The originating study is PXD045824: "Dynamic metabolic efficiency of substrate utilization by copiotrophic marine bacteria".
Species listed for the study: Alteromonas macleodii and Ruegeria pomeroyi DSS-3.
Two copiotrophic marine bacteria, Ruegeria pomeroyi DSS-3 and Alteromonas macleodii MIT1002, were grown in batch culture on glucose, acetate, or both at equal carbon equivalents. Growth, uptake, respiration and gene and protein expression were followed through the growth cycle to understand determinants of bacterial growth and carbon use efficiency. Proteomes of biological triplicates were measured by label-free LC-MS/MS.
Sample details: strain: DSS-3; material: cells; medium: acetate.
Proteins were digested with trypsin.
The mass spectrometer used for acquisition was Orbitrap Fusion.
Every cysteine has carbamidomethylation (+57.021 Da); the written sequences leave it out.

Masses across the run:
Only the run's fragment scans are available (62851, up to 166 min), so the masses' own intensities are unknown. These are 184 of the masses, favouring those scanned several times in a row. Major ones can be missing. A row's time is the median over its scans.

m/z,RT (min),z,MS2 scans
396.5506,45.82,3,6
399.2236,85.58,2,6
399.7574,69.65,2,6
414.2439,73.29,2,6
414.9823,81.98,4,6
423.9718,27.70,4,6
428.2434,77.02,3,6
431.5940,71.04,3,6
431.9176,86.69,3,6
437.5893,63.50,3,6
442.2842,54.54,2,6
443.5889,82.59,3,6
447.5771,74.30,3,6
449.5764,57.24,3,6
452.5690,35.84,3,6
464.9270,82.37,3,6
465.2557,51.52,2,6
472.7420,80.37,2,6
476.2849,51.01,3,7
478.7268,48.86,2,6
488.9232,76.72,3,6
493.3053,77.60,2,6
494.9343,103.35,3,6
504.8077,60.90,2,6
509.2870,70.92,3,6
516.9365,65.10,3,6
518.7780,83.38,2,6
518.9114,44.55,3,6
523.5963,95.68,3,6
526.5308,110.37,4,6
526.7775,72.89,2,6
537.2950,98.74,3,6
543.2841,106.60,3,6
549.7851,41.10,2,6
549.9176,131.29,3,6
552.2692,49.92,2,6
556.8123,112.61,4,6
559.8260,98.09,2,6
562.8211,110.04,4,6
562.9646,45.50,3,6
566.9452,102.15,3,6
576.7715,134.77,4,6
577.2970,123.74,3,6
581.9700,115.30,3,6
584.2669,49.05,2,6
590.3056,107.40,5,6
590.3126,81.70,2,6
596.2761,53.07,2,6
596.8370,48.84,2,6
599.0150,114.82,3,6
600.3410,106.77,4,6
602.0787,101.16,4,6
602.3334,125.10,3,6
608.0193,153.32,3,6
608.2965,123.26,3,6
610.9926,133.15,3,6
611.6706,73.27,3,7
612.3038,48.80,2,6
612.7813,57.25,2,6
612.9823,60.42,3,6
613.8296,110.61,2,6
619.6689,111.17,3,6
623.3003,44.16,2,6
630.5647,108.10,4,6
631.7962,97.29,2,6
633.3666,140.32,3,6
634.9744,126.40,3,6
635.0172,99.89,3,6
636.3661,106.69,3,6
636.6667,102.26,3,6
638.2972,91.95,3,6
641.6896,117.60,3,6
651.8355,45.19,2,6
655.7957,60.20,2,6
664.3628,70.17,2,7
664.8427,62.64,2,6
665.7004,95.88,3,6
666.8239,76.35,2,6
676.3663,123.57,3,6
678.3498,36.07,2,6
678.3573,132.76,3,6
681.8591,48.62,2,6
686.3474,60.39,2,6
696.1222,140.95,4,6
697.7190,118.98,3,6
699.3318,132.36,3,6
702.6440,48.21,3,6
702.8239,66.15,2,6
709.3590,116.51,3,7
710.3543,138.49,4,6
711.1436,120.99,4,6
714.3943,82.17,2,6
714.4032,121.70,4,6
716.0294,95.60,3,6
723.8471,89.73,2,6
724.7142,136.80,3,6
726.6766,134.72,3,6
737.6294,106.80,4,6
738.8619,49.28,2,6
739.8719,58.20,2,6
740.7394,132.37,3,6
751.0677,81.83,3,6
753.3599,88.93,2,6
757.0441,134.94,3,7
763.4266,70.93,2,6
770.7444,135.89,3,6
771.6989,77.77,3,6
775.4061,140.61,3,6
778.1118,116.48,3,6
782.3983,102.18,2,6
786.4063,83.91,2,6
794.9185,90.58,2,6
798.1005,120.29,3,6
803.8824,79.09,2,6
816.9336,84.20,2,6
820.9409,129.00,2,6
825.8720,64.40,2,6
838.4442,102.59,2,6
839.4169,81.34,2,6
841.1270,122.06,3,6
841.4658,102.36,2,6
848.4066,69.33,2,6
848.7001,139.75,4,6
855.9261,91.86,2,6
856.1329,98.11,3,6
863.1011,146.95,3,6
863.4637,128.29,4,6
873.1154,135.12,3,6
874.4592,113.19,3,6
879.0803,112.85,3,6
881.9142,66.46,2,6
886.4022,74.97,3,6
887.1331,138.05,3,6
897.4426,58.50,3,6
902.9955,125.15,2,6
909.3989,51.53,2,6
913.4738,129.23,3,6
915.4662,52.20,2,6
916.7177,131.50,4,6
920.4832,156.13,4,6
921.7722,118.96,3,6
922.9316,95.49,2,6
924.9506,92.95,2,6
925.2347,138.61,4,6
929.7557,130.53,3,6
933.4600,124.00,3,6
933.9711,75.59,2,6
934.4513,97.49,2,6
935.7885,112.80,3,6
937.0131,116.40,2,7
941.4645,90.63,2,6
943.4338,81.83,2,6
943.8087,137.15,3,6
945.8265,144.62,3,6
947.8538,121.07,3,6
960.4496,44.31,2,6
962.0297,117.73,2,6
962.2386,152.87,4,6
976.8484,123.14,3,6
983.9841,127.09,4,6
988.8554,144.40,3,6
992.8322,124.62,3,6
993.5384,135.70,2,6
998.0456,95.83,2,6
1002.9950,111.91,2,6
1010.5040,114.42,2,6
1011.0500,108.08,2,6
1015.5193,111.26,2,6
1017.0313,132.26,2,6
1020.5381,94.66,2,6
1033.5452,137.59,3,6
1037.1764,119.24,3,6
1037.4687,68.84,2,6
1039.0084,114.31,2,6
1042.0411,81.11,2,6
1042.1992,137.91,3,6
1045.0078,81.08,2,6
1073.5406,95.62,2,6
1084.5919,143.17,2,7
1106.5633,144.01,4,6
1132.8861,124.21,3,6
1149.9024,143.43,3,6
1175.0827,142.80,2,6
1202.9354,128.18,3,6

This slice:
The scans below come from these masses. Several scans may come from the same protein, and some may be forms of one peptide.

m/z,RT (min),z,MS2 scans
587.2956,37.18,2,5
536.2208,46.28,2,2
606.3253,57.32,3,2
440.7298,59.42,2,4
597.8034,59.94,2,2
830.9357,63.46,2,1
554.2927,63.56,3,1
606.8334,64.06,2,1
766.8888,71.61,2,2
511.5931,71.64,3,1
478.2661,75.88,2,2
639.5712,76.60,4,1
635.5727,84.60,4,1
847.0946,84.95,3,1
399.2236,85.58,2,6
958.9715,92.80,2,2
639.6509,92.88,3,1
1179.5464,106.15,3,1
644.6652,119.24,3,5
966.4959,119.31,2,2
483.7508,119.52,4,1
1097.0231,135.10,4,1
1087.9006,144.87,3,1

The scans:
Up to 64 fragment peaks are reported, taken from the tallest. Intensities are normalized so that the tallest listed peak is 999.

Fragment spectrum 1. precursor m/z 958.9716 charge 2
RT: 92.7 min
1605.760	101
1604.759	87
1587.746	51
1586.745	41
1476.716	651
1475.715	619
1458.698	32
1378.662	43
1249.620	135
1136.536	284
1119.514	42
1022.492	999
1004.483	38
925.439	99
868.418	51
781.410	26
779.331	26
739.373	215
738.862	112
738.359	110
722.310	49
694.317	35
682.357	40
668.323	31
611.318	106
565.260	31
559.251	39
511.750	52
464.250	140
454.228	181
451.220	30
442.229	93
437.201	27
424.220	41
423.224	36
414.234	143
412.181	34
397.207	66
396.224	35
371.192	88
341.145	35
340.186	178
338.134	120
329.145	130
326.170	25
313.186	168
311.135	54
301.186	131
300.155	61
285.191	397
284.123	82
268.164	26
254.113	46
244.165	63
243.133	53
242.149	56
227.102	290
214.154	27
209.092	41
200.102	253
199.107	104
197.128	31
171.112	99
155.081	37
Ranked matches: {"AAGIEPELNPGEGAFYGPK": "99%"}
From: Threonine--tRNA ligase (thrS, Q5LTX8)
Marked peaks:
| m/z | ion |
|---|---|
| 244.165 | y(2) |
| 301.186 | y(3) |
| 464.250 | y(4) |
| 611.318 | y(5) |
| 682.357 | y(6) |
| 739.373 | y(7) |
| 868.418 | y(8) |
| 925.439 | y(9) |
| 1022.492 | y(10) |
| 511.750 | y(10) 2+ |
| 1136.536 | y(11) |
| 1249.620 | y(12) |
| 1378.662 | y(13) |
| 1475.715 | y(14) |
| 738.359 | y(14) 2+ |
| 1604.759 | y(15) |
| 200.102 | b(3) |
| 313.186 | b(4) |
| 442.229 | b(5) |
| 668.323 | b(7) |
| 781.410 | b(8) |
| 1004.483 | y(10)-H2O |
| 1119.514 | y(11)-NH3 |
| 1458.698 | y(14)-NH3 |
| 1586.745 | y(15)-H2O |
| 424.220 | b(5)-H2O |
| 285.191 | a(4) |
| 414.234 | a(5) |
| 155.081 | internal PG |
| 171.112 | internal GI |
| 199.107 | internal EP-CO |
| 209.092 | internal EP-H2O |
| 227.102 | internal EP |
| 242.149 | internal AGI |
| 243.133 | internal IE |
| 284.123 | internal PGE |
| 300.155 | internal GIE |
| 340.186 | internal IEP |
| 341.145 | internal PGEG |
| 371.192 | internal AGIE |
| 397.207 | internal GIEP |
| 412.181 | internal PGEGA |
| 454.228 | internal PELN |
| 559.251 | internal PGEGAF |
| 738.862 | y(14) 2+ isotope |
| 1476.716 | y(14) isotope |
| 1587.746 | y(15)-H2O isotope |
| 1605.760 | y(15) isotope |

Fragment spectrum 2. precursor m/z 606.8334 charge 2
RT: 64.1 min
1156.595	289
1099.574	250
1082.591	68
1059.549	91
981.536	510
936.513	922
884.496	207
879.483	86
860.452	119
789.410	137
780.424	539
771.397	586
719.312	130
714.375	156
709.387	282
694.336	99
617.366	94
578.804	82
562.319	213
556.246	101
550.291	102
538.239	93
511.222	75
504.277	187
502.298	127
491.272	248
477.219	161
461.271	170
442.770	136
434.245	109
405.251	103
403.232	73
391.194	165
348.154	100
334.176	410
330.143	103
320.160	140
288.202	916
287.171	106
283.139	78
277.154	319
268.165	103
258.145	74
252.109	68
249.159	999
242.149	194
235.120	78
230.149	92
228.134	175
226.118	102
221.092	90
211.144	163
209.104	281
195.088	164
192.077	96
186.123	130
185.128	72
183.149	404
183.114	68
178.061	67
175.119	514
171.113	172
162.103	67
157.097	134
Ranked matches: {"IYGVAFTGKEK": "99%"}
From: Threonine--tRNA ligase (thrS, Q5LTX8)
Marked peaks:
| m/z | ion |
|---|---|
| 461.271 | y(4) |
| 562.319 | y(5) |
| 709.387 | y(6) |
| 780.424 | y(7) |
| 936.513 | y(9) |
| 1099.574 | y(10) |
| 550.291 | y(10) 2+ |
| 277.154 | b(2) |
| 334.176 | b(3) |
| 504.277 | b(5) |
| 258.145 | y(2)-H2O |
| 249.159 | a(2) |
| 228.134 | internal GVA |
| 287.171 | internal TGK |
| 320.160 | internal YGV |
| 391.194 | internal YGVA |
Likely interfering peptide: KTPLGPDVDLR (2+), giving y(1) 175.119, b(2) 230.149, y(2) 288.202, y(3) 403.232, y(4) 502.298, y(6) 714.375, y(7) 771.397, y(9) 981.536

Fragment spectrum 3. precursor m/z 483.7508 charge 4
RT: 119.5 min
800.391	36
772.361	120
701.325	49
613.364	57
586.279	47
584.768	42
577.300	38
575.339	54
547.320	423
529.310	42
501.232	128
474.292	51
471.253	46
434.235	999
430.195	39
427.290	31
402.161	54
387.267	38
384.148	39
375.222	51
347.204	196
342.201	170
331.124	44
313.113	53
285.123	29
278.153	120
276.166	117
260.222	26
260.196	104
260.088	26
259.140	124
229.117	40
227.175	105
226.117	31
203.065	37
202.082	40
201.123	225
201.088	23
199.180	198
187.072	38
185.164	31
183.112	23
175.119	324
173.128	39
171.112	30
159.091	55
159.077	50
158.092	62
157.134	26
Ranked matches: {"AGSDAVWDKAEAALLSATR": "90%"}
From: Threonine--tRNA ligase (thrS, Q5LTX8)
Marked peaks:
| m/z | ion |
|---|---|
| 175.119 | y(1) |
| 276.166 | y(2) |
| 347.204 | y(3) |
| 434.235 | y(4) |
| 547.320 | y(5) |
| 331.124 | b(4) |
| 402.161 | b(5) |
| 501.232 | b(6) |
| 158.092 | y(1)-NH3 |
| 259.140 | y(2)-NH3 |
| 529.310 | y(5)-H2O |
| 313.113 | b(4)-H2O |
| 384.148 | b(5)-H2O |
| 159.077 | internal SA |
| 171.112 | internal AV |
| 173.128 | internal LS-CO |
| 183.112 | internal LS-H2O |
| 187.072 | internal DA |
| 199.180 | internal LL-CO |
| 201.088 | internal AE |
| 201.123 | internal LS |
| 203.065 | internal SD |
| 227.175 | internal LL |
| 260.088 | internal GSD |
| 159.091 | imm W |

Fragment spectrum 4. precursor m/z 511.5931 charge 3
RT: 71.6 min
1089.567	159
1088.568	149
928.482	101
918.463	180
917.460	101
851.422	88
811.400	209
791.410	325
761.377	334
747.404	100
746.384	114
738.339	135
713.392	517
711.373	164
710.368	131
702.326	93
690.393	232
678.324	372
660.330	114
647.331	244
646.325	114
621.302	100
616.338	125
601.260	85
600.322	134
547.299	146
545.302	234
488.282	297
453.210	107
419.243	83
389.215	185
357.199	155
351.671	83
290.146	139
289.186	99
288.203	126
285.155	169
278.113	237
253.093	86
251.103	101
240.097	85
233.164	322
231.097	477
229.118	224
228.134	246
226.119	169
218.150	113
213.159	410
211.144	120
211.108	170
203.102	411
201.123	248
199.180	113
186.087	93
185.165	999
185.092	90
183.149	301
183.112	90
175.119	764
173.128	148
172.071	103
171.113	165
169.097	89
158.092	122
Ranked matches: {"GGYVEVNTPQVVDR": "99%"}
From: Threonine--tRNA ligase (thrS, Q5LTX8)
Marked peaks:
| m/z | ion |
|---|---|
| 175.119 | y(1) |
| 290.146 | y(2) |
| 389.215 | y(3) |
| 488.282 | y(4) |
| 616.338 | y(5) |
| 713.392 | y(6) |
| 357.199 | y(6) 2+ |
| 928.482 | y(8) |
| 278.113 | b(3) |
| 158.092 | y(1)-NH3 |

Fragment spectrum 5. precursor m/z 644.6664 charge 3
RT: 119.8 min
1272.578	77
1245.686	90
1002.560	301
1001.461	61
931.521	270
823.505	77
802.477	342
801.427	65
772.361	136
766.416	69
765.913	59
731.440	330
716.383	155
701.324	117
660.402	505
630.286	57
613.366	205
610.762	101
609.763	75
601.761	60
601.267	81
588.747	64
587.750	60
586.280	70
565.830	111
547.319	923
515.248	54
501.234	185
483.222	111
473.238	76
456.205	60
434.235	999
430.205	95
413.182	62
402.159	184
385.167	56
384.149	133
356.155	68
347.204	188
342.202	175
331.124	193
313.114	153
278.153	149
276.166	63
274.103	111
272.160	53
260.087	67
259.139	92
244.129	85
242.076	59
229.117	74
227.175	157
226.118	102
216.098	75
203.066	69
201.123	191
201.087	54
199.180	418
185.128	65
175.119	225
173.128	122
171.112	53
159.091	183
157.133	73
The same neutral mass as scan 3, in a different charge state and at about the same time. The peaks in common include scan 3's b(4), b(5), b(6), y(1), y(2), y(3), y(4) and y(5).
Ranked matches: {"AGSDAVWDKAEAALLSATR": "99%"}
From: Threonine--tRNA ligase (thrS, Q5LTX8)
Marked peaks:
| m/z | ion |
|---|---|
| 175.119 | y(1) |
| 276.166 | y(2) |
| 347.204 | y(3) |
| 434.235 | y(4) |
| 547.319 | y(5) |
| 660.402 | y(6) |
| 731.440 | y(7) |
| 802.477 | y(8) |
| 931.521 | y(9) |
| 1002.560 | y(10) |
| 565.830 | y(11) 2+ |
| 1245.686 | y(12) |
| 716.383 | y(13) 2+ |
| 765.913 | y(14) 2+ |
| 216.098 | b(3) |
| 331.124 | b(4) |
| 402.159 | b(5) |
| 501.234 | b(6) |
| 1001.461 | b(10) |
| 1272.578 | b(13) |
| 259.139 | y(2)-NH3 |
| 313.114 | b(4)-H2O |
| 384.149 | b(5)-H2O |
| 483.222 | b(6)-H2O |
| 473.238 | a(6) |
| 157.133 | internal AL-CO |
| 171.112 | internal AV |
| 173.128 | internal LS-CO |
| 185.128 | internal AL |
| 199.180 | internal LL-CO |
| 201.087 | internal AE |
| 201.123 | internal LS |
| 203.066 | internal SD |
| 227.175 | internal LL |
| 242.076 | internal GSD-H2O |
| 244.129 | internal DK |
| 260.087 | internal GSD |
| 272.160 | internal LSA |
| 274.103 | internal SDA |
| 430.205 | internal WDK |
| 159.091 | imm W |
| 766.416 | y(14) 2+ isotope |

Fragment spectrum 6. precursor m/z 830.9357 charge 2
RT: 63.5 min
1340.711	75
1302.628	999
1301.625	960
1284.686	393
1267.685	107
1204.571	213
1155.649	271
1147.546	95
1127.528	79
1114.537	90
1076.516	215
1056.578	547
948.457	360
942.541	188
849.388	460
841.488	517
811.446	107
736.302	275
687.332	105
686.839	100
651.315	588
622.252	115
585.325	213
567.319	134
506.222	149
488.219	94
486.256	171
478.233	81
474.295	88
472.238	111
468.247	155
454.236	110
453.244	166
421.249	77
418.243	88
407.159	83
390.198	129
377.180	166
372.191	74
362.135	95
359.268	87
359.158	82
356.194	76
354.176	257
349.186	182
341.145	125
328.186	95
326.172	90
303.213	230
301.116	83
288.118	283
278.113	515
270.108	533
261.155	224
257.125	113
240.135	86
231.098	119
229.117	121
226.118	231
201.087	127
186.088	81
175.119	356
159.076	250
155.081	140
Against scan 4, this peptide measures about 128.10 Da heavier. Recurring here: that scan's b(3). Moved by the same mass, divided by the ion's charge: that scan's y(1) to 303.213 (y(2) here), y(2) to 418.243 (y(3) here), y(6) to 841.488 (y(7) here), y(6) 2+ to 421.249 (y(7) 2+ here), y(8) to 1056.578 (y(9) here).
Ranked matches: {"GGYVEVNTPQVVDRK": "99%"}
From: Threonine--tRNA ligase (thrS, Q5LTX8)
Marked peaks:
| m/z | ion |
|---|---|
| 303.213 | y(2) |
| 418.243 | y(3) |
| 841.488 | y(7) |
| 421.249 | y(7) 2+ |
| 942.541 | y(8) |
| 1056.578 | y(9) |
| 1155.649 | y(10) |
| 1284.686 | y(11) |
| 278.113 | b(3) |
| 377.180 | b(4) |
| 506.222 | b(5) |
| 488.219 | b(5)-H2O |
| 1127.528 | b(11)-NH3 |
| 349.186 | a(4) |
| 328.186 | internal VEV |
Likely interfering peptide: GTEAPGAQVLNTCADR (2+), giving b(2) 159.076, y(1) 175.119, b(3) 288.118, b(4) 359.158, y(6) 736.302, y(7) 849.388, y(8) 948.457, y(9) 1076.516, y(10) 1147.546, y(11) 1204.571, y(12) 1301.625

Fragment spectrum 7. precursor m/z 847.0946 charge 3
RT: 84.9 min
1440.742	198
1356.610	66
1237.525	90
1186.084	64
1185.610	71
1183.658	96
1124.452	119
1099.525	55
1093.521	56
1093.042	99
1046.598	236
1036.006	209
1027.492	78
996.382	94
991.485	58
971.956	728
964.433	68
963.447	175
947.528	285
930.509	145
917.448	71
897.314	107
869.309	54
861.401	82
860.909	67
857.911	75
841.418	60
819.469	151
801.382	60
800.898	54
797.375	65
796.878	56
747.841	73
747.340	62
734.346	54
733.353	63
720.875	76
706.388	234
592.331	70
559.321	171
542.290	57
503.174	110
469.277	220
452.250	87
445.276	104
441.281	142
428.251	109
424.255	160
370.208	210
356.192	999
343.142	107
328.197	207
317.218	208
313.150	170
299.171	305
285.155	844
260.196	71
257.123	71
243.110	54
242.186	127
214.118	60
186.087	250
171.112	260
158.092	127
Ranked matches: {"AVNALKPMNCPCHVQIFNQGLK": "99%"}
From: Threonine--tRNA ligase (thrS, Q5LTX8)
Marked peaks:
| m/z | ion |
|---|---|
| 260.196 | y(2) |
| 317.218 | y(3) |
| 445.276 | y(4) |
| 559.321 | y(5) |
| 706.388 | y(6) |
| 819.469 | y(7) |
| 947.528 | y(8) |
| 1046.598 | y(9) |
| 1183.658 | y(10) |
| 592.331 | y(10) 2+ |
| 1440.742 | y(12) |
| 720.875 | y(12) 2+ |
| 857.911 | y(14) 2+ |
| 971.956 | y(16) 2+ |
| 1036.006 | y(17) 2+ |
| 171.112 | b(2) |
| 285.155 | b(3) |
| 356.192 | b(4) |
| 469.277 | b(5) |
| 1356.610 | b(12) |
| 747.340 | b(13) 2+ |
| 796.878 | b(14) 2+ |
| 860.909 | b(15) 2+ |
| 917.448 | b(16) 2+ |
| 242.186 | y(2)-H2O |
| 428.251 | y(4)-NH3 |
| 542.290 | y(5)-NH3 |
| 930.509 | y(8)-NH3 |
| 963.447 | y(16)-NH3 2+ |
| 1027.492 | y(17)-NH3 2+ |
| 452.250 | b(5)-NH3 |
| 328.197 | a(4) |
| 441.281 | a(5) |
| 841.418 | prec-NH3 3+ |
| 158.092 | internal NA-CO |
| 186.087 | internal NA |
| 214.118 | internal VN |
| 243.110 | internal NQ |
| 299.171 | internal NAL |
| 343.142 | internal PMN |
| 503.174 | internal PMNC |
| 747.841 | b(13) 2+ isotope |
| 797.375 | b(14) 2+ isotope |

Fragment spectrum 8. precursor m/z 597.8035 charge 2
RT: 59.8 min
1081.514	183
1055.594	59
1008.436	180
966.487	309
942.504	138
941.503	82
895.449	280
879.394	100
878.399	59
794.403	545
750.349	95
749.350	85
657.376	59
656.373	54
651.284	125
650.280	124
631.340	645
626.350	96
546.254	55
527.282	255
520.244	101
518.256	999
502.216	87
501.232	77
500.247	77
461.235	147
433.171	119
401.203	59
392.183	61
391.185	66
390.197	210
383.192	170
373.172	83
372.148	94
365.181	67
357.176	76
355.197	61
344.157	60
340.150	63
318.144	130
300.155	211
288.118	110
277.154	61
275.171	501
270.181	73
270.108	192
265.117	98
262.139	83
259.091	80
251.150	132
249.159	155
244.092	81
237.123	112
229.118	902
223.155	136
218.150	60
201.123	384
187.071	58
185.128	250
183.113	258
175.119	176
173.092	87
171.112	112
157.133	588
Ranked matches: {"LDATYIGADGAK": "99%"}
From: Threonine--tRNA ligase (thrS, Q5LTX8)
Marked peaks:
| m/z | ion |
|---|---|
| 218.150 | y(2) |
| 275.171 | y(3) |
| 390.197 | y(4) |
| 461.235 | y(5) |
| 518.256 | y(6) |
| 631.340 | y(7) |
| 794.403 | y(8) |
| 895.449 | y(9) |
| 966.487 | y(10) |
| 1081.514 | y(11) |
| 229.118 | b(2) |
| 300.155 | b(3) |
| 401.203 | b(4) |
| 373.172 | y(4)-NH3 |
| 500.247 | y(6)-H2O |
| 501.232 | y(6)-NH3 |
| 383.192 | b(4)-H2O |
| 546.254 | b(5)-H2O |
| 201.123 | a(2) |
| 171.112 | internal IG |
| 173.092 | internal AT |
| 187.071 | internal DA |
| 237.123 | internal TY-CO |
| 244.092 | internal GAD |
| 249.159 | internal YI-CO |
| 265.117 | internal TY |
| 270.108 | internal DAT-H2O |
| 277.154 | internal YI |
| 288.118 | internal DAT |
| 357.176 | internal IGAD |

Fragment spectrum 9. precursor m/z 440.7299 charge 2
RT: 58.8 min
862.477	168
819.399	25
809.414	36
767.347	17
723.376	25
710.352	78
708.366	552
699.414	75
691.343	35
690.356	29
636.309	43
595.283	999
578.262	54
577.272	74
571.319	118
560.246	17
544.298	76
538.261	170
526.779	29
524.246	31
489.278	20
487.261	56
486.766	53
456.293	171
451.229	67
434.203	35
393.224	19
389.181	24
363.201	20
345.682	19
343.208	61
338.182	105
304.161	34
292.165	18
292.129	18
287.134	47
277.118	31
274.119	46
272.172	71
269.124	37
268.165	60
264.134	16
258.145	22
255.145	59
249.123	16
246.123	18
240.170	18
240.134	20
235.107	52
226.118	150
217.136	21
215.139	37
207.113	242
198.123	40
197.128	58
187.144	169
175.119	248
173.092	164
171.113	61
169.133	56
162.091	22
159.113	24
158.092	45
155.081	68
Ranked matches: {"ATLGSFER": "99%"}
From: Threonine--tRNA ligase (thrS, Q5LTX8)
Marked peaks:
| m/z | ion |
|---|---|
| 175.119 | y(1) |
| 304.161 | y(2) |
| 451.229 | y(3) |
| 538.261 | y(4) |
| 595.283 | y(5) |
| 708.366 | y(6) |
| 809.414 | y(7) |
| 173.092 | b(2) |
| 158.092 | y(1)-NH3 |
| 287.134 | y(2)-NH3 |
| 434.203 | y(3)-NH3 |
| 577.272 | y(5)-H2O |
| 578.262 | y(5)-NH3 |
| 690.356 | y(6)-H2O |
| 691.343 | y(6)-NH3 |
| 345.682 | y(6)-H2O 2+ |
| 155.081 | b(2)-H2O |
| 268.165 | b(3)-H2O |
| 171.113 | internal LG |
| 187.144 | internal TL-CO |
| 197.128 | internal TL-H2O |
| 215.139 | internal TL |
| 240.134 | internal LGS-H2O |
| 249.123 | internal FE-CO |
| 258.145 | internal LGS |
| 274.119 | internal GSF-H2O |
| 277.118 | internal FE |
| 292.129 | internal GSF |
Likely interfering peptide: YAPQYKDLAPR (3+), giving b(2) 235.107, y(2) 272.172, y(3) 343.208, y(4) 456.293, y(5) 571.319, y(6) 699.414, y(7) 862.477

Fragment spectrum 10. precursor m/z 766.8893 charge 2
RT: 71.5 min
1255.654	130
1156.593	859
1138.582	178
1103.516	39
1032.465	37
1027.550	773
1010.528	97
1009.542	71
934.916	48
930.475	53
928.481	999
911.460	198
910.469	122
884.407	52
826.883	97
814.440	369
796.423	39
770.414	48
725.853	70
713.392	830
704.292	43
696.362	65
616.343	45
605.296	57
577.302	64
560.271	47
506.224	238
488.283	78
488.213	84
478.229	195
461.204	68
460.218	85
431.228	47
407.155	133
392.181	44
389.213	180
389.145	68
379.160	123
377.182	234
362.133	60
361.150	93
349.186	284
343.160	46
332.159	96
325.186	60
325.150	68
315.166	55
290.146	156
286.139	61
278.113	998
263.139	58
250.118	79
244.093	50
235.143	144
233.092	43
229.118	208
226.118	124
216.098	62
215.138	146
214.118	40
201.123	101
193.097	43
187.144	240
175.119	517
Same neutral mass as scan 4, in a different charge state and at about the same time. Shared peaks include scan 4's b(3), y(1), y(2), y(3), y(4), y(5), y(6) and y(8).
Ranked matches: {"GGYVEVNTPQVVDR": "99%"}
From: Threonine--tRNA ligase (thrS, Q5LTX8)
Marked peaks:
| m/z | ion |
|---|---|
| 175.119 | y(1) |
| 290.146 | y(2) |
| 389.213 | y(3) |
| 488.283 | y(4) |
| 616.343 | y(5) |
| 713.392 | y(6) |
| 814.440 | y(7) |
| 928.481 | y(8) |
| 1027.550 | y(9) |
| 1156.593 | y(10) |
| 1255.654 | y(11) |
| 278.113 | b(3) |
| 377.182 | b(4) |
| 506.224 | b(5) |
| 605.296 | b(6) |
| 696.362 | y(6)-NH3 |
| 796.423 | y(7)-H2O |
| 910.469 | y(8)-H2O |
| 911.460 | y(8)-NH3 |
| 1009.542 | y(9)-H2O |
| 1010.528 | y(9)-NH3 |
| 1138.582 | y(10)-H2O |
| 488.213 | b(5)-H2O |
| 250.118 | a(3) |
| 349.186 | a(4) |
| 478.229 | a(5) |
| 201.123 | internal VE-CO |
| 214.118 | internal VN |
| 216.098 | internal NT |
| 226.118 | internal PQ |
| 229.118 | internal VE |
| 235.143 | internal YV-CO |
| 263.139 | internal YV |
| 315.166 | internal VNT |
| 325.150 | internal EVN-H2O |
| 325.186 | internal PQV |
| 343.160 | internal EVN |
| 392.181 | internal YVE |

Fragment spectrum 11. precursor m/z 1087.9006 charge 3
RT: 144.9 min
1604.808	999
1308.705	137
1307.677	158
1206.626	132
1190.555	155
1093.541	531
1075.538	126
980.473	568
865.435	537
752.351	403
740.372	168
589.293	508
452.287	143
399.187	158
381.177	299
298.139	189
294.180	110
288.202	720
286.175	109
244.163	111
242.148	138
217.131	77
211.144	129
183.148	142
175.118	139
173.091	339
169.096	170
Ranked matches: none found

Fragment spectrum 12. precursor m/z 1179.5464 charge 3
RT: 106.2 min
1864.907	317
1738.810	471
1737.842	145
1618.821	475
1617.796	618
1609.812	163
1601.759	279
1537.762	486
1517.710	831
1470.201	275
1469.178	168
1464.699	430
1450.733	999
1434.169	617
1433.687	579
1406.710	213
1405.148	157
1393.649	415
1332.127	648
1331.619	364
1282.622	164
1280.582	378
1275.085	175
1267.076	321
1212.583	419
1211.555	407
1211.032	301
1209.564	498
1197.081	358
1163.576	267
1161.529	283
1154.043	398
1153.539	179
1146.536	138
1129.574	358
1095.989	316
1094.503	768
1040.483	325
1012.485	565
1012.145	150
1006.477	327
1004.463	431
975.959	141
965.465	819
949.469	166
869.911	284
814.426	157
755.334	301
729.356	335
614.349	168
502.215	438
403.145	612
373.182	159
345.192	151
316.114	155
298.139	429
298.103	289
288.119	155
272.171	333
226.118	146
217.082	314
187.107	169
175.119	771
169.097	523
Ranked matches: no peptide assigned

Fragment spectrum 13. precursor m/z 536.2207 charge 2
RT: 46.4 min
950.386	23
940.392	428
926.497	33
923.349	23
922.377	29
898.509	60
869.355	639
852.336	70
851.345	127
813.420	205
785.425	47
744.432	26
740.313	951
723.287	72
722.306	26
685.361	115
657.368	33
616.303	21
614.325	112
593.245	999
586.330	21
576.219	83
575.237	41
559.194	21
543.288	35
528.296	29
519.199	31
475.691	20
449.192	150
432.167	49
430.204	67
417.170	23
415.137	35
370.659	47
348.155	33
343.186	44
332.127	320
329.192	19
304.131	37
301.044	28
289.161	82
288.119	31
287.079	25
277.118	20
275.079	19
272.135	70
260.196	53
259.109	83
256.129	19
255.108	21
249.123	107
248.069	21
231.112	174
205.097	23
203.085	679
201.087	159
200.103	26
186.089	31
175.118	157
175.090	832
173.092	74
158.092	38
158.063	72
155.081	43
Ranked matches: {"MAEFGSCNR": "99%"}
From: Threonine--tRNA ligase (thrS, Q5LTX8)
Marked peaks:
| m/z | ion |
|---|---|
| 175.118 | y(1) |
| 289.161 | y(2) |
| 449.192 | y(3) |
| 593.245 | y(5) |
| 740.313 | y(6) |
| 370.659 | y(6) 2+ |
| 869.355 | y(7) |
| 940.392 | y(8) |
| 203.085 | b(2) |
| 332.127 | b(3) |
| 158.092 | y(1)-NH3 |
| 272.135 | y(2)-NH3 |
| 432.167 | y(3)-NH3 |
| 519.199 | y(4)-NH3 |
| 575.237 | y(5)-H2O |
| 576.219 | y(5)-NH3 |
| 288.119 | y(5)-H2O 2+ |
| 722.306 | y(6)-H2O |
| 723.287 | y(6)-NH3 |
| 851.345 | y(7)-H2O |
| 852.336 | y(7)-NH3 |
| 922.377 | y(8)-H2O |
| 175.090 | a(2) |
| 304.131 | a(3) |
| 173.092 | internal AE-CO |
| 201.087 | internal AE |
| 205.097 | internal FG |
| 248.069 | internal SC |
| 249.123 | internal EF-CO |
| 259.109 | internal EF-H2O |
| 275.079 | internal CN |
| 277.118 | internal EF |
| 348.155 | internal AEF |
Likely interfering peptide: RGTDLAAQIK (2+), giving y(2) 260.196, b(4) 430.204, b(5) 543.288, b(6) 614.325, b(7) 685.361, b(8) 813.420

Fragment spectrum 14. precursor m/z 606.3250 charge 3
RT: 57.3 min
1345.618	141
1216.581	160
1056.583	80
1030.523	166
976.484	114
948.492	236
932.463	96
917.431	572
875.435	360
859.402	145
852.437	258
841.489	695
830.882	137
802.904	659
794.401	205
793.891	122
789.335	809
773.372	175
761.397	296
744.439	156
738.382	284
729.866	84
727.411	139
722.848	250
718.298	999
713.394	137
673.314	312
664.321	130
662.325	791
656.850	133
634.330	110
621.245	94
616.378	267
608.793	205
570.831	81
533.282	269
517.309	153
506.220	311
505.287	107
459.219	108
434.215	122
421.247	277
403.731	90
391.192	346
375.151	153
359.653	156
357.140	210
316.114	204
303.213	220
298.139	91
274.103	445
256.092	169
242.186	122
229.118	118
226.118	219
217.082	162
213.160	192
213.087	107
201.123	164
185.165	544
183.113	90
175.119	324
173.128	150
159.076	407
Relative to scan 6, this peptide measures about 156.10 Da heavier. The peaks in common include that scan's y(2), y(7), y(7) 2+ and y(9). Moved by the same mass: that scan's b(3) to 434.215 (b(4) here), b(4) to 533.282 (b(5) here), b(5) to 662.325 (b(6) here).
Ranked matches: {"RGGYVEVNTPQVVDRK": "99%"}
From: Threonine--tRNA ligase (thrS, Q5LTX8)
Marked peaks:
| m/z | ion |
|---|---|
| 303.213 | y(2) |
| 517.309 | y(4) |
| 616.378 | y(5) |
| 744.439 | y(6) |
| 841.489 | y(7) |
| 421.247 | y(7) 2+ |
| 1056.583 | y(9) |
| 434.215 | b(4) |
| 533.282 | b(5) |
| 662.325 | b(6) |
| 761.397 | b(7) |
| 875.435 | b(8) |
| 976.484 | b(9) |
| 727.411 | y(6)-NH3 |
| 634.330 | y(11)-NH3 2+ |
| 505.287 | a(5) |
| 948.492 | a(9) |
Likely interfering peptide: TGDTVEGEIKAPDDSER (3+), giving b(2) 159.076, y(1) 175.119, b(3) 274.103, b(4) 375.151, y(3) 391.192, y(4) 506.220, y(5) 621.245, y(6) 718.298, y(7) 789.335, y(8) 917.431, y(9) 1030.523, y(11) 1216.581, y(12) 1345.618

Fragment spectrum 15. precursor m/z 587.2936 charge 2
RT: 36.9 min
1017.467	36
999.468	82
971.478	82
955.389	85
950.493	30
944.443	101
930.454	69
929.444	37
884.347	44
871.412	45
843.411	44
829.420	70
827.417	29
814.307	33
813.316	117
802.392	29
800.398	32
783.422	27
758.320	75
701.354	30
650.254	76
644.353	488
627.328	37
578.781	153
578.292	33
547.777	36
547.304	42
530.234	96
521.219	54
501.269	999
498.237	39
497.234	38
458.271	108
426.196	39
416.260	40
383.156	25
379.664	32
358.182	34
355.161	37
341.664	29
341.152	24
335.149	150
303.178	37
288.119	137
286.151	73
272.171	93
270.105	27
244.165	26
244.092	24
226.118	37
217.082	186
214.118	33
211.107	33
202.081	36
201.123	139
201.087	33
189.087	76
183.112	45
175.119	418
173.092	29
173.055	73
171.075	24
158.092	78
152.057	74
Ranked matches: {"GDSNRPMLQR": "99%"}
From: Threonine--tRNA ligase (thrS, Q5LTX8)
Marked peaks:
| m/z | ion |
|---|---|
| 175.119 | y(1) |
| 303.178 | y(2) |
| 416.260 | y(3) |
| 547.304 | y(4) |
| 644.353 | y(5) |
| 501.269 | y(8) 2+ |
| 173.055 | b(2) |
| 530.234 | b(5) |
| 758.320 | b(7) |
| 379.664 | b(7) 2+ |
| 871.412 | b(8) |
| 999.468 | b(9) |
| 158.092 | y(1)-NH3 |
| 286.151 | y(2)-NH3 |
| 627.328 | y(5)-NH3 |
| 783.422 | y(6)-NH3 |
| 843.411 | a(8) |
| 971.478 | a(9) |
| 578.292 | prec-H2O 2+ |
| 578.781 | prec-NH3 2+ |
| 202.081 | internal SN |
| 358.182 | internal SNR |
Likely interfering peptide: SEAAYEADCR (2+), giving b(2) 217.082, b(3) 288.119, y(2) 335.149, y(5) 650.254, y(6) 813.316, y(8) 955.389

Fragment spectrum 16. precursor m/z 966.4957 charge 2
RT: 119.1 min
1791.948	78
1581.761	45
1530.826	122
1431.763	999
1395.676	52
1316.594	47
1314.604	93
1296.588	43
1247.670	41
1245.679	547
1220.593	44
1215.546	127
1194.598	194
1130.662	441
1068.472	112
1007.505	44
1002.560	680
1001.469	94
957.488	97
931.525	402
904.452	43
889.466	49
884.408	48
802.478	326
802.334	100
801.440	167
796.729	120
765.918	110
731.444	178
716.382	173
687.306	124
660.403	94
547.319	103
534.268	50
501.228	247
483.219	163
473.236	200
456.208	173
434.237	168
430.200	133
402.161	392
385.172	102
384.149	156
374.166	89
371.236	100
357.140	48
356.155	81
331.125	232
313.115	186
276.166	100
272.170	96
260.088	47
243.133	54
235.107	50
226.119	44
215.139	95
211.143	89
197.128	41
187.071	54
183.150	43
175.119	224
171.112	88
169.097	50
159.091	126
The same neutral mass as scan 5, in a different charge state. The peaks in common include scan 5's y(6), y(7), y(8), y(9), y(10), y(12), y(13) 2+ and y(14) 2+.
Ranked matches: {"AGSDAVWDKAEAALLSATR": "99%"}
From: Threonine--tRNA ligase (thrS, Q5LTX8)
Marked peaks:
| m/z | ion |
|---|---|
| 175.119 | y(1) |
| 276.166 | y(2) |
| 434.237 | y(4) |
| 547.319 | y(5) |
| 660.403 | y(6) |
| 731.444 | y(7) |
| 802.478 | y(8) |
| 931.525 | y(9) |
| 1002.560 | y(10) |
| 1130.662 | y(11) |
| 1245.679 | y(12) |
| 1431.763 | y(13) |
| 716.382 | y(13) 2+ |
| 1530.826 | y(14) |
| 765.918 | y(14) 2+ |
| 801.440 | y(15) 2+ |
| 331.125 | b(4) |
| 402.161 | b(5) |
| 501.228 | b(6) |
| 687.306 | b(7) |
| 802.334 | b(8) |
| 1001.469 | b(10) |
| 313.115 | b(4)-H2O |
| 384.149 | b(5)-H2O |
| 483.219 | b(6)-H2O |
| 374.166 | a(5) |
| 473.236 | a(6) |
| 957.488 | prec-H2O 2+ |
| 171.112 | internal AV |
| 187.071 | internal DA |
| 260.088 | internal GSD |
| 159.091 | imm W |

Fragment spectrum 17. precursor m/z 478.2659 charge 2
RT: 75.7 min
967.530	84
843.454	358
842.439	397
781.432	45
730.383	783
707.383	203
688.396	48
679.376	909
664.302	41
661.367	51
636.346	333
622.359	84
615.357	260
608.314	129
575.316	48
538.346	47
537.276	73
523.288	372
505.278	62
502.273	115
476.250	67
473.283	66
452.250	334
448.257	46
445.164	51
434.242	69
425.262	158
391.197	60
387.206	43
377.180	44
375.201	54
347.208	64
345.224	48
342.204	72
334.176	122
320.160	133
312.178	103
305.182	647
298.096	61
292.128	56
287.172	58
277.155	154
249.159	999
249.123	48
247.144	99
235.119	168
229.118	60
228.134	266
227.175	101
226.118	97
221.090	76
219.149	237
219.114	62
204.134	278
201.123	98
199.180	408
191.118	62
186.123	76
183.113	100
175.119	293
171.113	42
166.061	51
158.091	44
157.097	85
Compared with scan 2, this peptide measures about 257.13 Da lighter. The peaks in common include that scan's b(2) and b(3). Shifted by that mass: that scan's y(4) to 204.134 (y(2) here), y(5) to 305.182 (y(3) here), y(6) to 452.250 (y(4) here), y(7) to 523.288 (y(5) here), y(9) to 679.376 (y(7) here).
Ranked matches: {"IYGVAFTGK": "99%"}
From: Threonine--tRNA ligase (thrS, Q5LTX8)
Marked peaks:
| m/z | ion |
|---|---|
| 204.134 | y(2) |
| 305.182 | y(3) |
| 452.250 | y(4) |
| 523.288 | y(5) |
| 622.359 | y(6) |
| 679.376 | y(7) |
| 842.439 | y(8) |
| 277.155 | b(2) |
| 334.176 | b(3) |
| 186.123 | y(2)-H2O |
| 287.172 | y(3)-H2O |
| 434.242 | y(4)-H2O |
| 505.278 | y(5)-H2O |
| 661.367 | y(7)-H2O |
| 249.159 | a(2) |
| 157.097 | internal GV |
| 171.113 | internal VA |
| 191.118 | internal AF-CO |
| 219.114 | internal AF |
| 221.090 | internal YG |
| 228.134 | internal GVA |
| 249.123 | internal FT |
| 320.160 | internal YGV |
| 375.201 | internal GVAF |
| 377.180 | internal AFTG |
| 391.197 | internal YGVA |

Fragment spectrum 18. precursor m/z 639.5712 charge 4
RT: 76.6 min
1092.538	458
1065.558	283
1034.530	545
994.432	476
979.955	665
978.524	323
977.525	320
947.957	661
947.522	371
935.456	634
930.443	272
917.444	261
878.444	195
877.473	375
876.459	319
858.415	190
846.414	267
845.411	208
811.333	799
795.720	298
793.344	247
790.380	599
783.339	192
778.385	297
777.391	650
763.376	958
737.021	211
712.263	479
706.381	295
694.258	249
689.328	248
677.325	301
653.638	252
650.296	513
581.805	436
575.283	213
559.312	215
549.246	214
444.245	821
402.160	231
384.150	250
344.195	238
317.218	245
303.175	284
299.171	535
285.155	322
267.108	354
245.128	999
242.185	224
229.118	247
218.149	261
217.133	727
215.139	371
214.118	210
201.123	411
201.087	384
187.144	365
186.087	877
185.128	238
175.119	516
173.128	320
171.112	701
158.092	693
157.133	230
Against scan 7, the neutral mass is about 15.99 Da heavier. Shared peaks include that scan's b(2), b(3), y(3), y(5), y(6) and y(8). Moved by the same mass, divided by the ion's charge: scan 7's y(16) 2+ to 979.955.
Ranked matches: {"AVNALKPM(ox)NCPCHVQIFNQGLK": "90%"}
From: Threonine--tRNA ligase (thrS, Q5LTX8)
Marked peaks:
| m/z | ion |
|---|---|
| 317.218 | y(3) |
| 559.312 | y(5) |
| 706.381 | y(6) |
| 947.522 | y(8) |
| 979.955 | y(16) 2+ |
| 653.638 | y(16) 3+ |
| 795.720 | y(20) 3+ |
| 171.112 | b(2) |
| 285.155 | b(3) |
| 242.185 | y(2)-H2O |
| 947.957 | y(16)-CH4SO 2+ |

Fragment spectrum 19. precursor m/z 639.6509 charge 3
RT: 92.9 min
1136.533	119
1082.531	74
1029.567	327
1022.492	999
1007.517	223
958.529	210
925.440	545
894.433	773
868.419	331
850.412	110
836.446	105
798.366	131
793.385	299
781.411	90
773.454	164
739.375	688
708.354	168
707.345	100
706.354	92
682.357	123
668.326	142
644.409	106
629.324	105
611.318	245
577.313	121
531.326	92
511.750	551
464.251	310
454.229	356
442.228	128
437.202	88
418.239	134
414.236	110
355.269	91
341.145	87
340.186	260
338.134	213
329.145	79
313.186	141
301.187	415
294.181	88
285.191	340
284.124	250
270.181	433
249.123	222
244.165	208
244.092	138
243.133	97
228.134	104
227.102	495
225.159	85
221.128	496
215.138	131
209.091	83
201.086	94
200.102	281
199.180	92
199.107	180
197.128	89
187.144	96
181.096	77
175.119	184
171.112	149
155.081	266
Same neutral mass as scan 1, at another charge and at about the same time. Recurring here: that scan's y(5), y(6), y(7), y(8), y(9), y(10), y(10) 2+ and y(11).
Ranked matches: {"AAGIEPELNPGEGAFYGPK": "99%"}
From: Threonine--tRNA ligase (thrS, Q5LTX8)
Marked peaks:
| m/z | ion |
|---|---|
| 244.165 | y(2) |
| 301.187 | y(3) |
| 464.251 | y(4) |
| 611.318 | y(5) |
| 682.357 | y(6) |
| 739.375 | y(7) |
| 868.419 | y(8) |
| 925.440 | y(9) |
| 1022.492 | y(10) |
| 511.750 | y(10) 2+ |
| 1136.533 | y(11) |
| 200.102 | b(3) |
| 313.186 | b(4) |
| 442.228 | b(5) |
| 668.326 | b(7) |
| 781.411 | b(8) |
| 850.412 | y(8)-H2O |
| 285.191 | a(4) |
| 414.236 | a(5) |
| 244.092 | internal GEG |
| 284.124 | internal PGE |
| 340.186 | internal IEP |
| 341.145 | internal PGEG |
| 454.229 | internal PELN |

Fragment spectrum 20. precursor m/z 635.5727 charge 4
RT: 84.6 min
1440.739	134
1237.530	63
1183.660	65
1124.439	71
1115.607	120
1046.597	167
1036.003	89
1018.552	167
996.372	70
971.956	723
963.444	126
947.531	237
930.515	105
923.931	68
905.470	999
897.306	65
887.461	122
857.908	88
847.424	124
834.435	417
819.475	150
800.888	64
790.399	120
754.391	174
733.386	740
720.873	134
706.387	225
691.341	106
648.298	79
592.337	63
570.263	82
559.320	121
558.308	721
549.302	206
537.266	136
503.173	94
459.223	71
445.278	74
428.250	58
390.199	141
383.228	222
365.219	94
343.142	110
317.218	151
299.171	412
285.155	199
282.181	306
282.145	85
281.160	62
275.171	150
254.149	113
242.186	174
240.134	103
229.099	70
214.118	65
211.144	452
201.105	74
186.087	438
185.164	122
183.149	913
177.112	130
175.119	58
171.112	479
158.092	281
The same neutral mass as scan 7, in a different charge state and at about the same time. Recurring here: that scan's y(9), y(10), y(10) 2+, y(12), y(12) 2+, y(14) 2+, y(16) 2+ and y(17) 2+.
Ranked matches: {"AVNALKPMNCPCHVQIFNQGLK": "99%"}
From: Threonine--tRNA ligase (thrS, Q5LTX8)
Marked peaks:
| m/z | ion |
|---|---|
| 317.218 | y(3) |
| 445.278 | y(4) |
| 559.320 | y(5) |
| 706.387 | y(6) |
| 819.475 | y(7) |
| 947.531 | y(8) |
| 1046.597 | y(9) |
| 1183.660 | y(10) |
| 592.337 | y(10) 2+ |
| 1440.739 | y(12) |
| 720.873 | y(12) 2+ |
| 800.888 | y(13) 2+ |
| 857.908 | y(14) 2+ |
| 971.956 | y(16) 2+ |
| 1036.003 | y(17) 2+ |
| 790.399 | y(20) 3+ |
| 171.112 | b(2) |
| 285.155 | b(3) |
| 242.186 | y(2)-H2O |
| 428.250 | y(4)-NH3 |
| 963.444 | y(16)-NH3 2+ |
| 299.171 | internal NAL |
| 343.142 | internal PMN |
| 503.173 | internal PMNC |
Likely interfering peptide: GVPIATPVFDGAK (2+), giving b(3) 254.149, y(3) 275.171, y(4) 390.199, y(5) 537.266, y(7) 733.386, y(8) 834.435, y(9) 905.470, y(10) 1018.552, y(11) 1115.607

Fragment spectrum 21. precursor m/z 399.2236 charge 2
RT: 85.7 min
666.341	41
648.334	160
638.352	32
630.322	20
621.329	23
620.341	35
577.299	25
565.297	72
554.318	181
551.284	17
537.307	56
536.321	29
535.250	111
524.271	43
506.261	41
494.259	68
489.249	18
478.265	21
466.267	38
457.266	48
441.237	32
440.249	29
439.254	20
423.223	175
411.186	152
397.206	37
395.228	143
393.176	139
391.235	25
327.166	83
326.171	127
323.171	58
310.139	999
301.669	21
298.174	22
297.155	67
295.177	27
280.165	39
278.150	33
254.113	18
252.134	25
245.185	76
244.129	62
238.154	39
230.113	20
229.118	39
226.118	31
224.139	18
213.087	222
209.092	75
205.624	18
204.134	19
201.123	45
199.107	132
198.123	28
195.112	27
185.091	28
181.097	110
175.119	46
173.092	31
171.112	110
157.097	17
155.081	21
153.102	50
Ranked matches: {"AATPPDLL": "99%"}
From: Threonine--tRNA ligase (thrS, Q5LTX8)
Marked peaks:
| m/z | ion |
|---|---|
| 245.185 | y(2) |
| 457.266 | y(4) |
| 554.318 | y(5) |
| 244.129 | b(3) |
| 666.341 | b(7) |
| 439.254 | y(4)-H2O |
| 226.118 | b(3)-H2O |
| 323.171 | b(4)-H2O |
| 535.250 | b(6)-H2O |
| 648.334 | b(7)-H2O |
| 638.352 | a(7) |

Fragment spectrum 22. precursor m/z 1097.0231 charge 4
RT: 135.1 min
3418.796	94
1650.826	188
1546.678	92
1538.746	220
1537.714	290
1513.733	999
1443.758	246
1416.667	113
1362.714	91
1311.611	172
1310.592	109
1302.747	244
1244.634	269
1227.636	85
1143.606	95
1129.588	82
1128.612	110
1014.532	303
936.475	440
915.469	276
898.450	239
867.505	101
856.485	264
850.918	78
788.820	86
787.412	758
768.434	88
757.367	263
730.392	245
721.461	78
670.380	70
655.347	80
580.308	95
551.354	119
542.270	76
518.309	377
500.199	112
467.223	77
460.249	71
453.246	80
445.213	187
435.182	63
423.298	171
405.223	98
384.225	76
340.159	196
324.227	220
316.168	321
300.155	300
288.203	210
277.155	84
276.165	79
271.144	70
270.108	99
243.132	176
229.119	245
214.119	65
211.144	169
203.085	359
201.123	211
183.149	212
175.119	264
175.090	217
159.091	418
Ranked matches: not identified

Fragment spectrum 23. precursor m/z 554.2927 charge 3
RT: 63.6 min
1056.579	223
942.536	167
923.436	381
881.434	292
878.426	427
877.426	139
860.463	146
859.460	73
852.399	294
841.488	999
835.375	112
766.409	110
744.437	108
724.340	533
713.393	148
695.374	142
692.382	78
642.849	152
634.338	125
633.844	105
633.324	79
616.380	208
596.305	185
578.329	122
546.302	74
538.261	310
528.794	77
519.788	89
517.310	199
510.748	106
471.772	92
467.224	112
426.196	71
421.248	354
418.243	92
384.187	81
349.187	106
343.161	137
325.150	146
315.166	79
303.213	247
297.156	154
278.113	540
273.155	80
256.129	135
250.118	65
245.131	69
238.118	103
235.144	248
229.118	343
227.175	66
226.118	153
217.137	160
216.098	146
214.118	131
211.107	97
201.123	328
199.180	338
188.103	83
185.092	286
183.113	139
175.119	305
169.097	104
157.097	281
Same neutral mass as scan 6, at another charge and at about the same time. Shared peaks include scan 6's b(3), y(2), y(3), y(7), y(7) 2+, y(8) and y(9).
Ranked matches: {"GGYVEVNTPQVVDRK": "99%"}
From: Threonine--tRNA ligase (thrS, Q5LTX8)
Marked peaks:
| m/z | ion |
|---|---|
| 303.213 | y(2) |
| 418.243 | y(3) |
| 517.310 | y(4) |
| 616.380 | y(5) |
| 744.437 | y(6) |
| 841.488 | y(7) |
| 421.248 | y(7) 2+ |
| 942.536 | y(8) |
| 471.772 | y(8) 2+ |
| 1056.579 | y(9) |
| 528.794 | y(9) 2+ |
| 578.329 | y(10) 2+ |
| 642.849 | y(11) 2+ |
| 692.382 | y(12) 2+ |
| 278.113 | b(3) |
| 519.788 | y(9)-H2O 2+ |
| 633.844 | y(11)-H2O 2+ |
| 634.338 | y(11)-NH3 2+ |
| 250.118 | a(3) |
| 297.156 | internal VNT-H2O |
| 315.166 | internal VNT |
| 325.150 | internal EVN-H2O |
| 343.161 | internal EVN |

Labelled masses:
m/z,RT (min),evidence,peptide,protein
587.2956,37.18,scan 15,GDSNRPMLQR,thrS
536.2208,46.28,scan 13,MAEFGSCNR,thrS
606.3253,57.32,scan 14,RGGYVEVNTPQVVDRK,thrS
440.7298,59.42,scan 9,ATLGSFER,thrS
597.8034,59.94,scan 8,LDATYIGADGAK,thrS
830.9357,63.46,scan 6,GGYVEVNTPQVVDRK,thrS
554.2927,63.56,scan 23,GGYVEVNTPQVVDRK,thrS
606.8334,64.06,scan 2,IYGVAFTGKEK,thrS
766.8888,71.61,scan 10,GGYVEVNTPQVVDR,thrS
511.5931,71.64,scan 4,GGYVEVNTPQVVDR,thrS
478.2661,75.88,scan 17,IYGVAFTGK,thrS
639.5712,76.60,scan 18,AVNALKPM(ox)NCPCHVQIFNQGLK,thrS
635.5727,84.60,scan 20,AVNALKPMNCPCHVQIFNQGLK,thrS
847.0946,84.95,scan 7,AVNALKPMNCPCHVQIFNQGLK,thrS
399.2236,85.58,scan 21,AATPPDLL,thrS
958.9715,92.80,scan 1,AAGIEPELNPGEGAFYGPK,thrS
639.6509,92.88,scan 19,AAGIEPELNPGEGAFYGPK,thrS
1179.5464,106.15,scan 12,unknown,-
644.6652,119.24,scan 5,AGSDAVWDKAEAALLSATR,thrS
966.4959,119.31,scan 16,AGSDAVWDKAEAALLSATR,thrS
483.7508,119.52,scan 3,AGSDAVWDKAEAALLSATR,thrS
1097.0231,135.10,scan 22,unknown,-
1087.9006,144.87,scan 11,unknown,-

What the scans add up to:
- Scans 1, 2, 3, 4, 5, 6, 7, 8, 9, 10, 13, 14, 15, 16, 17, 18, 19, 20, 21 and 23: 13 peptides of Threonine--tRNA ligase (thrS, Q5LTX8). These scans cover residues 212-232, 291-306, 335-356, 365-373, 438-475, 503-514, 523-530 and 641-648 of its 648 residues.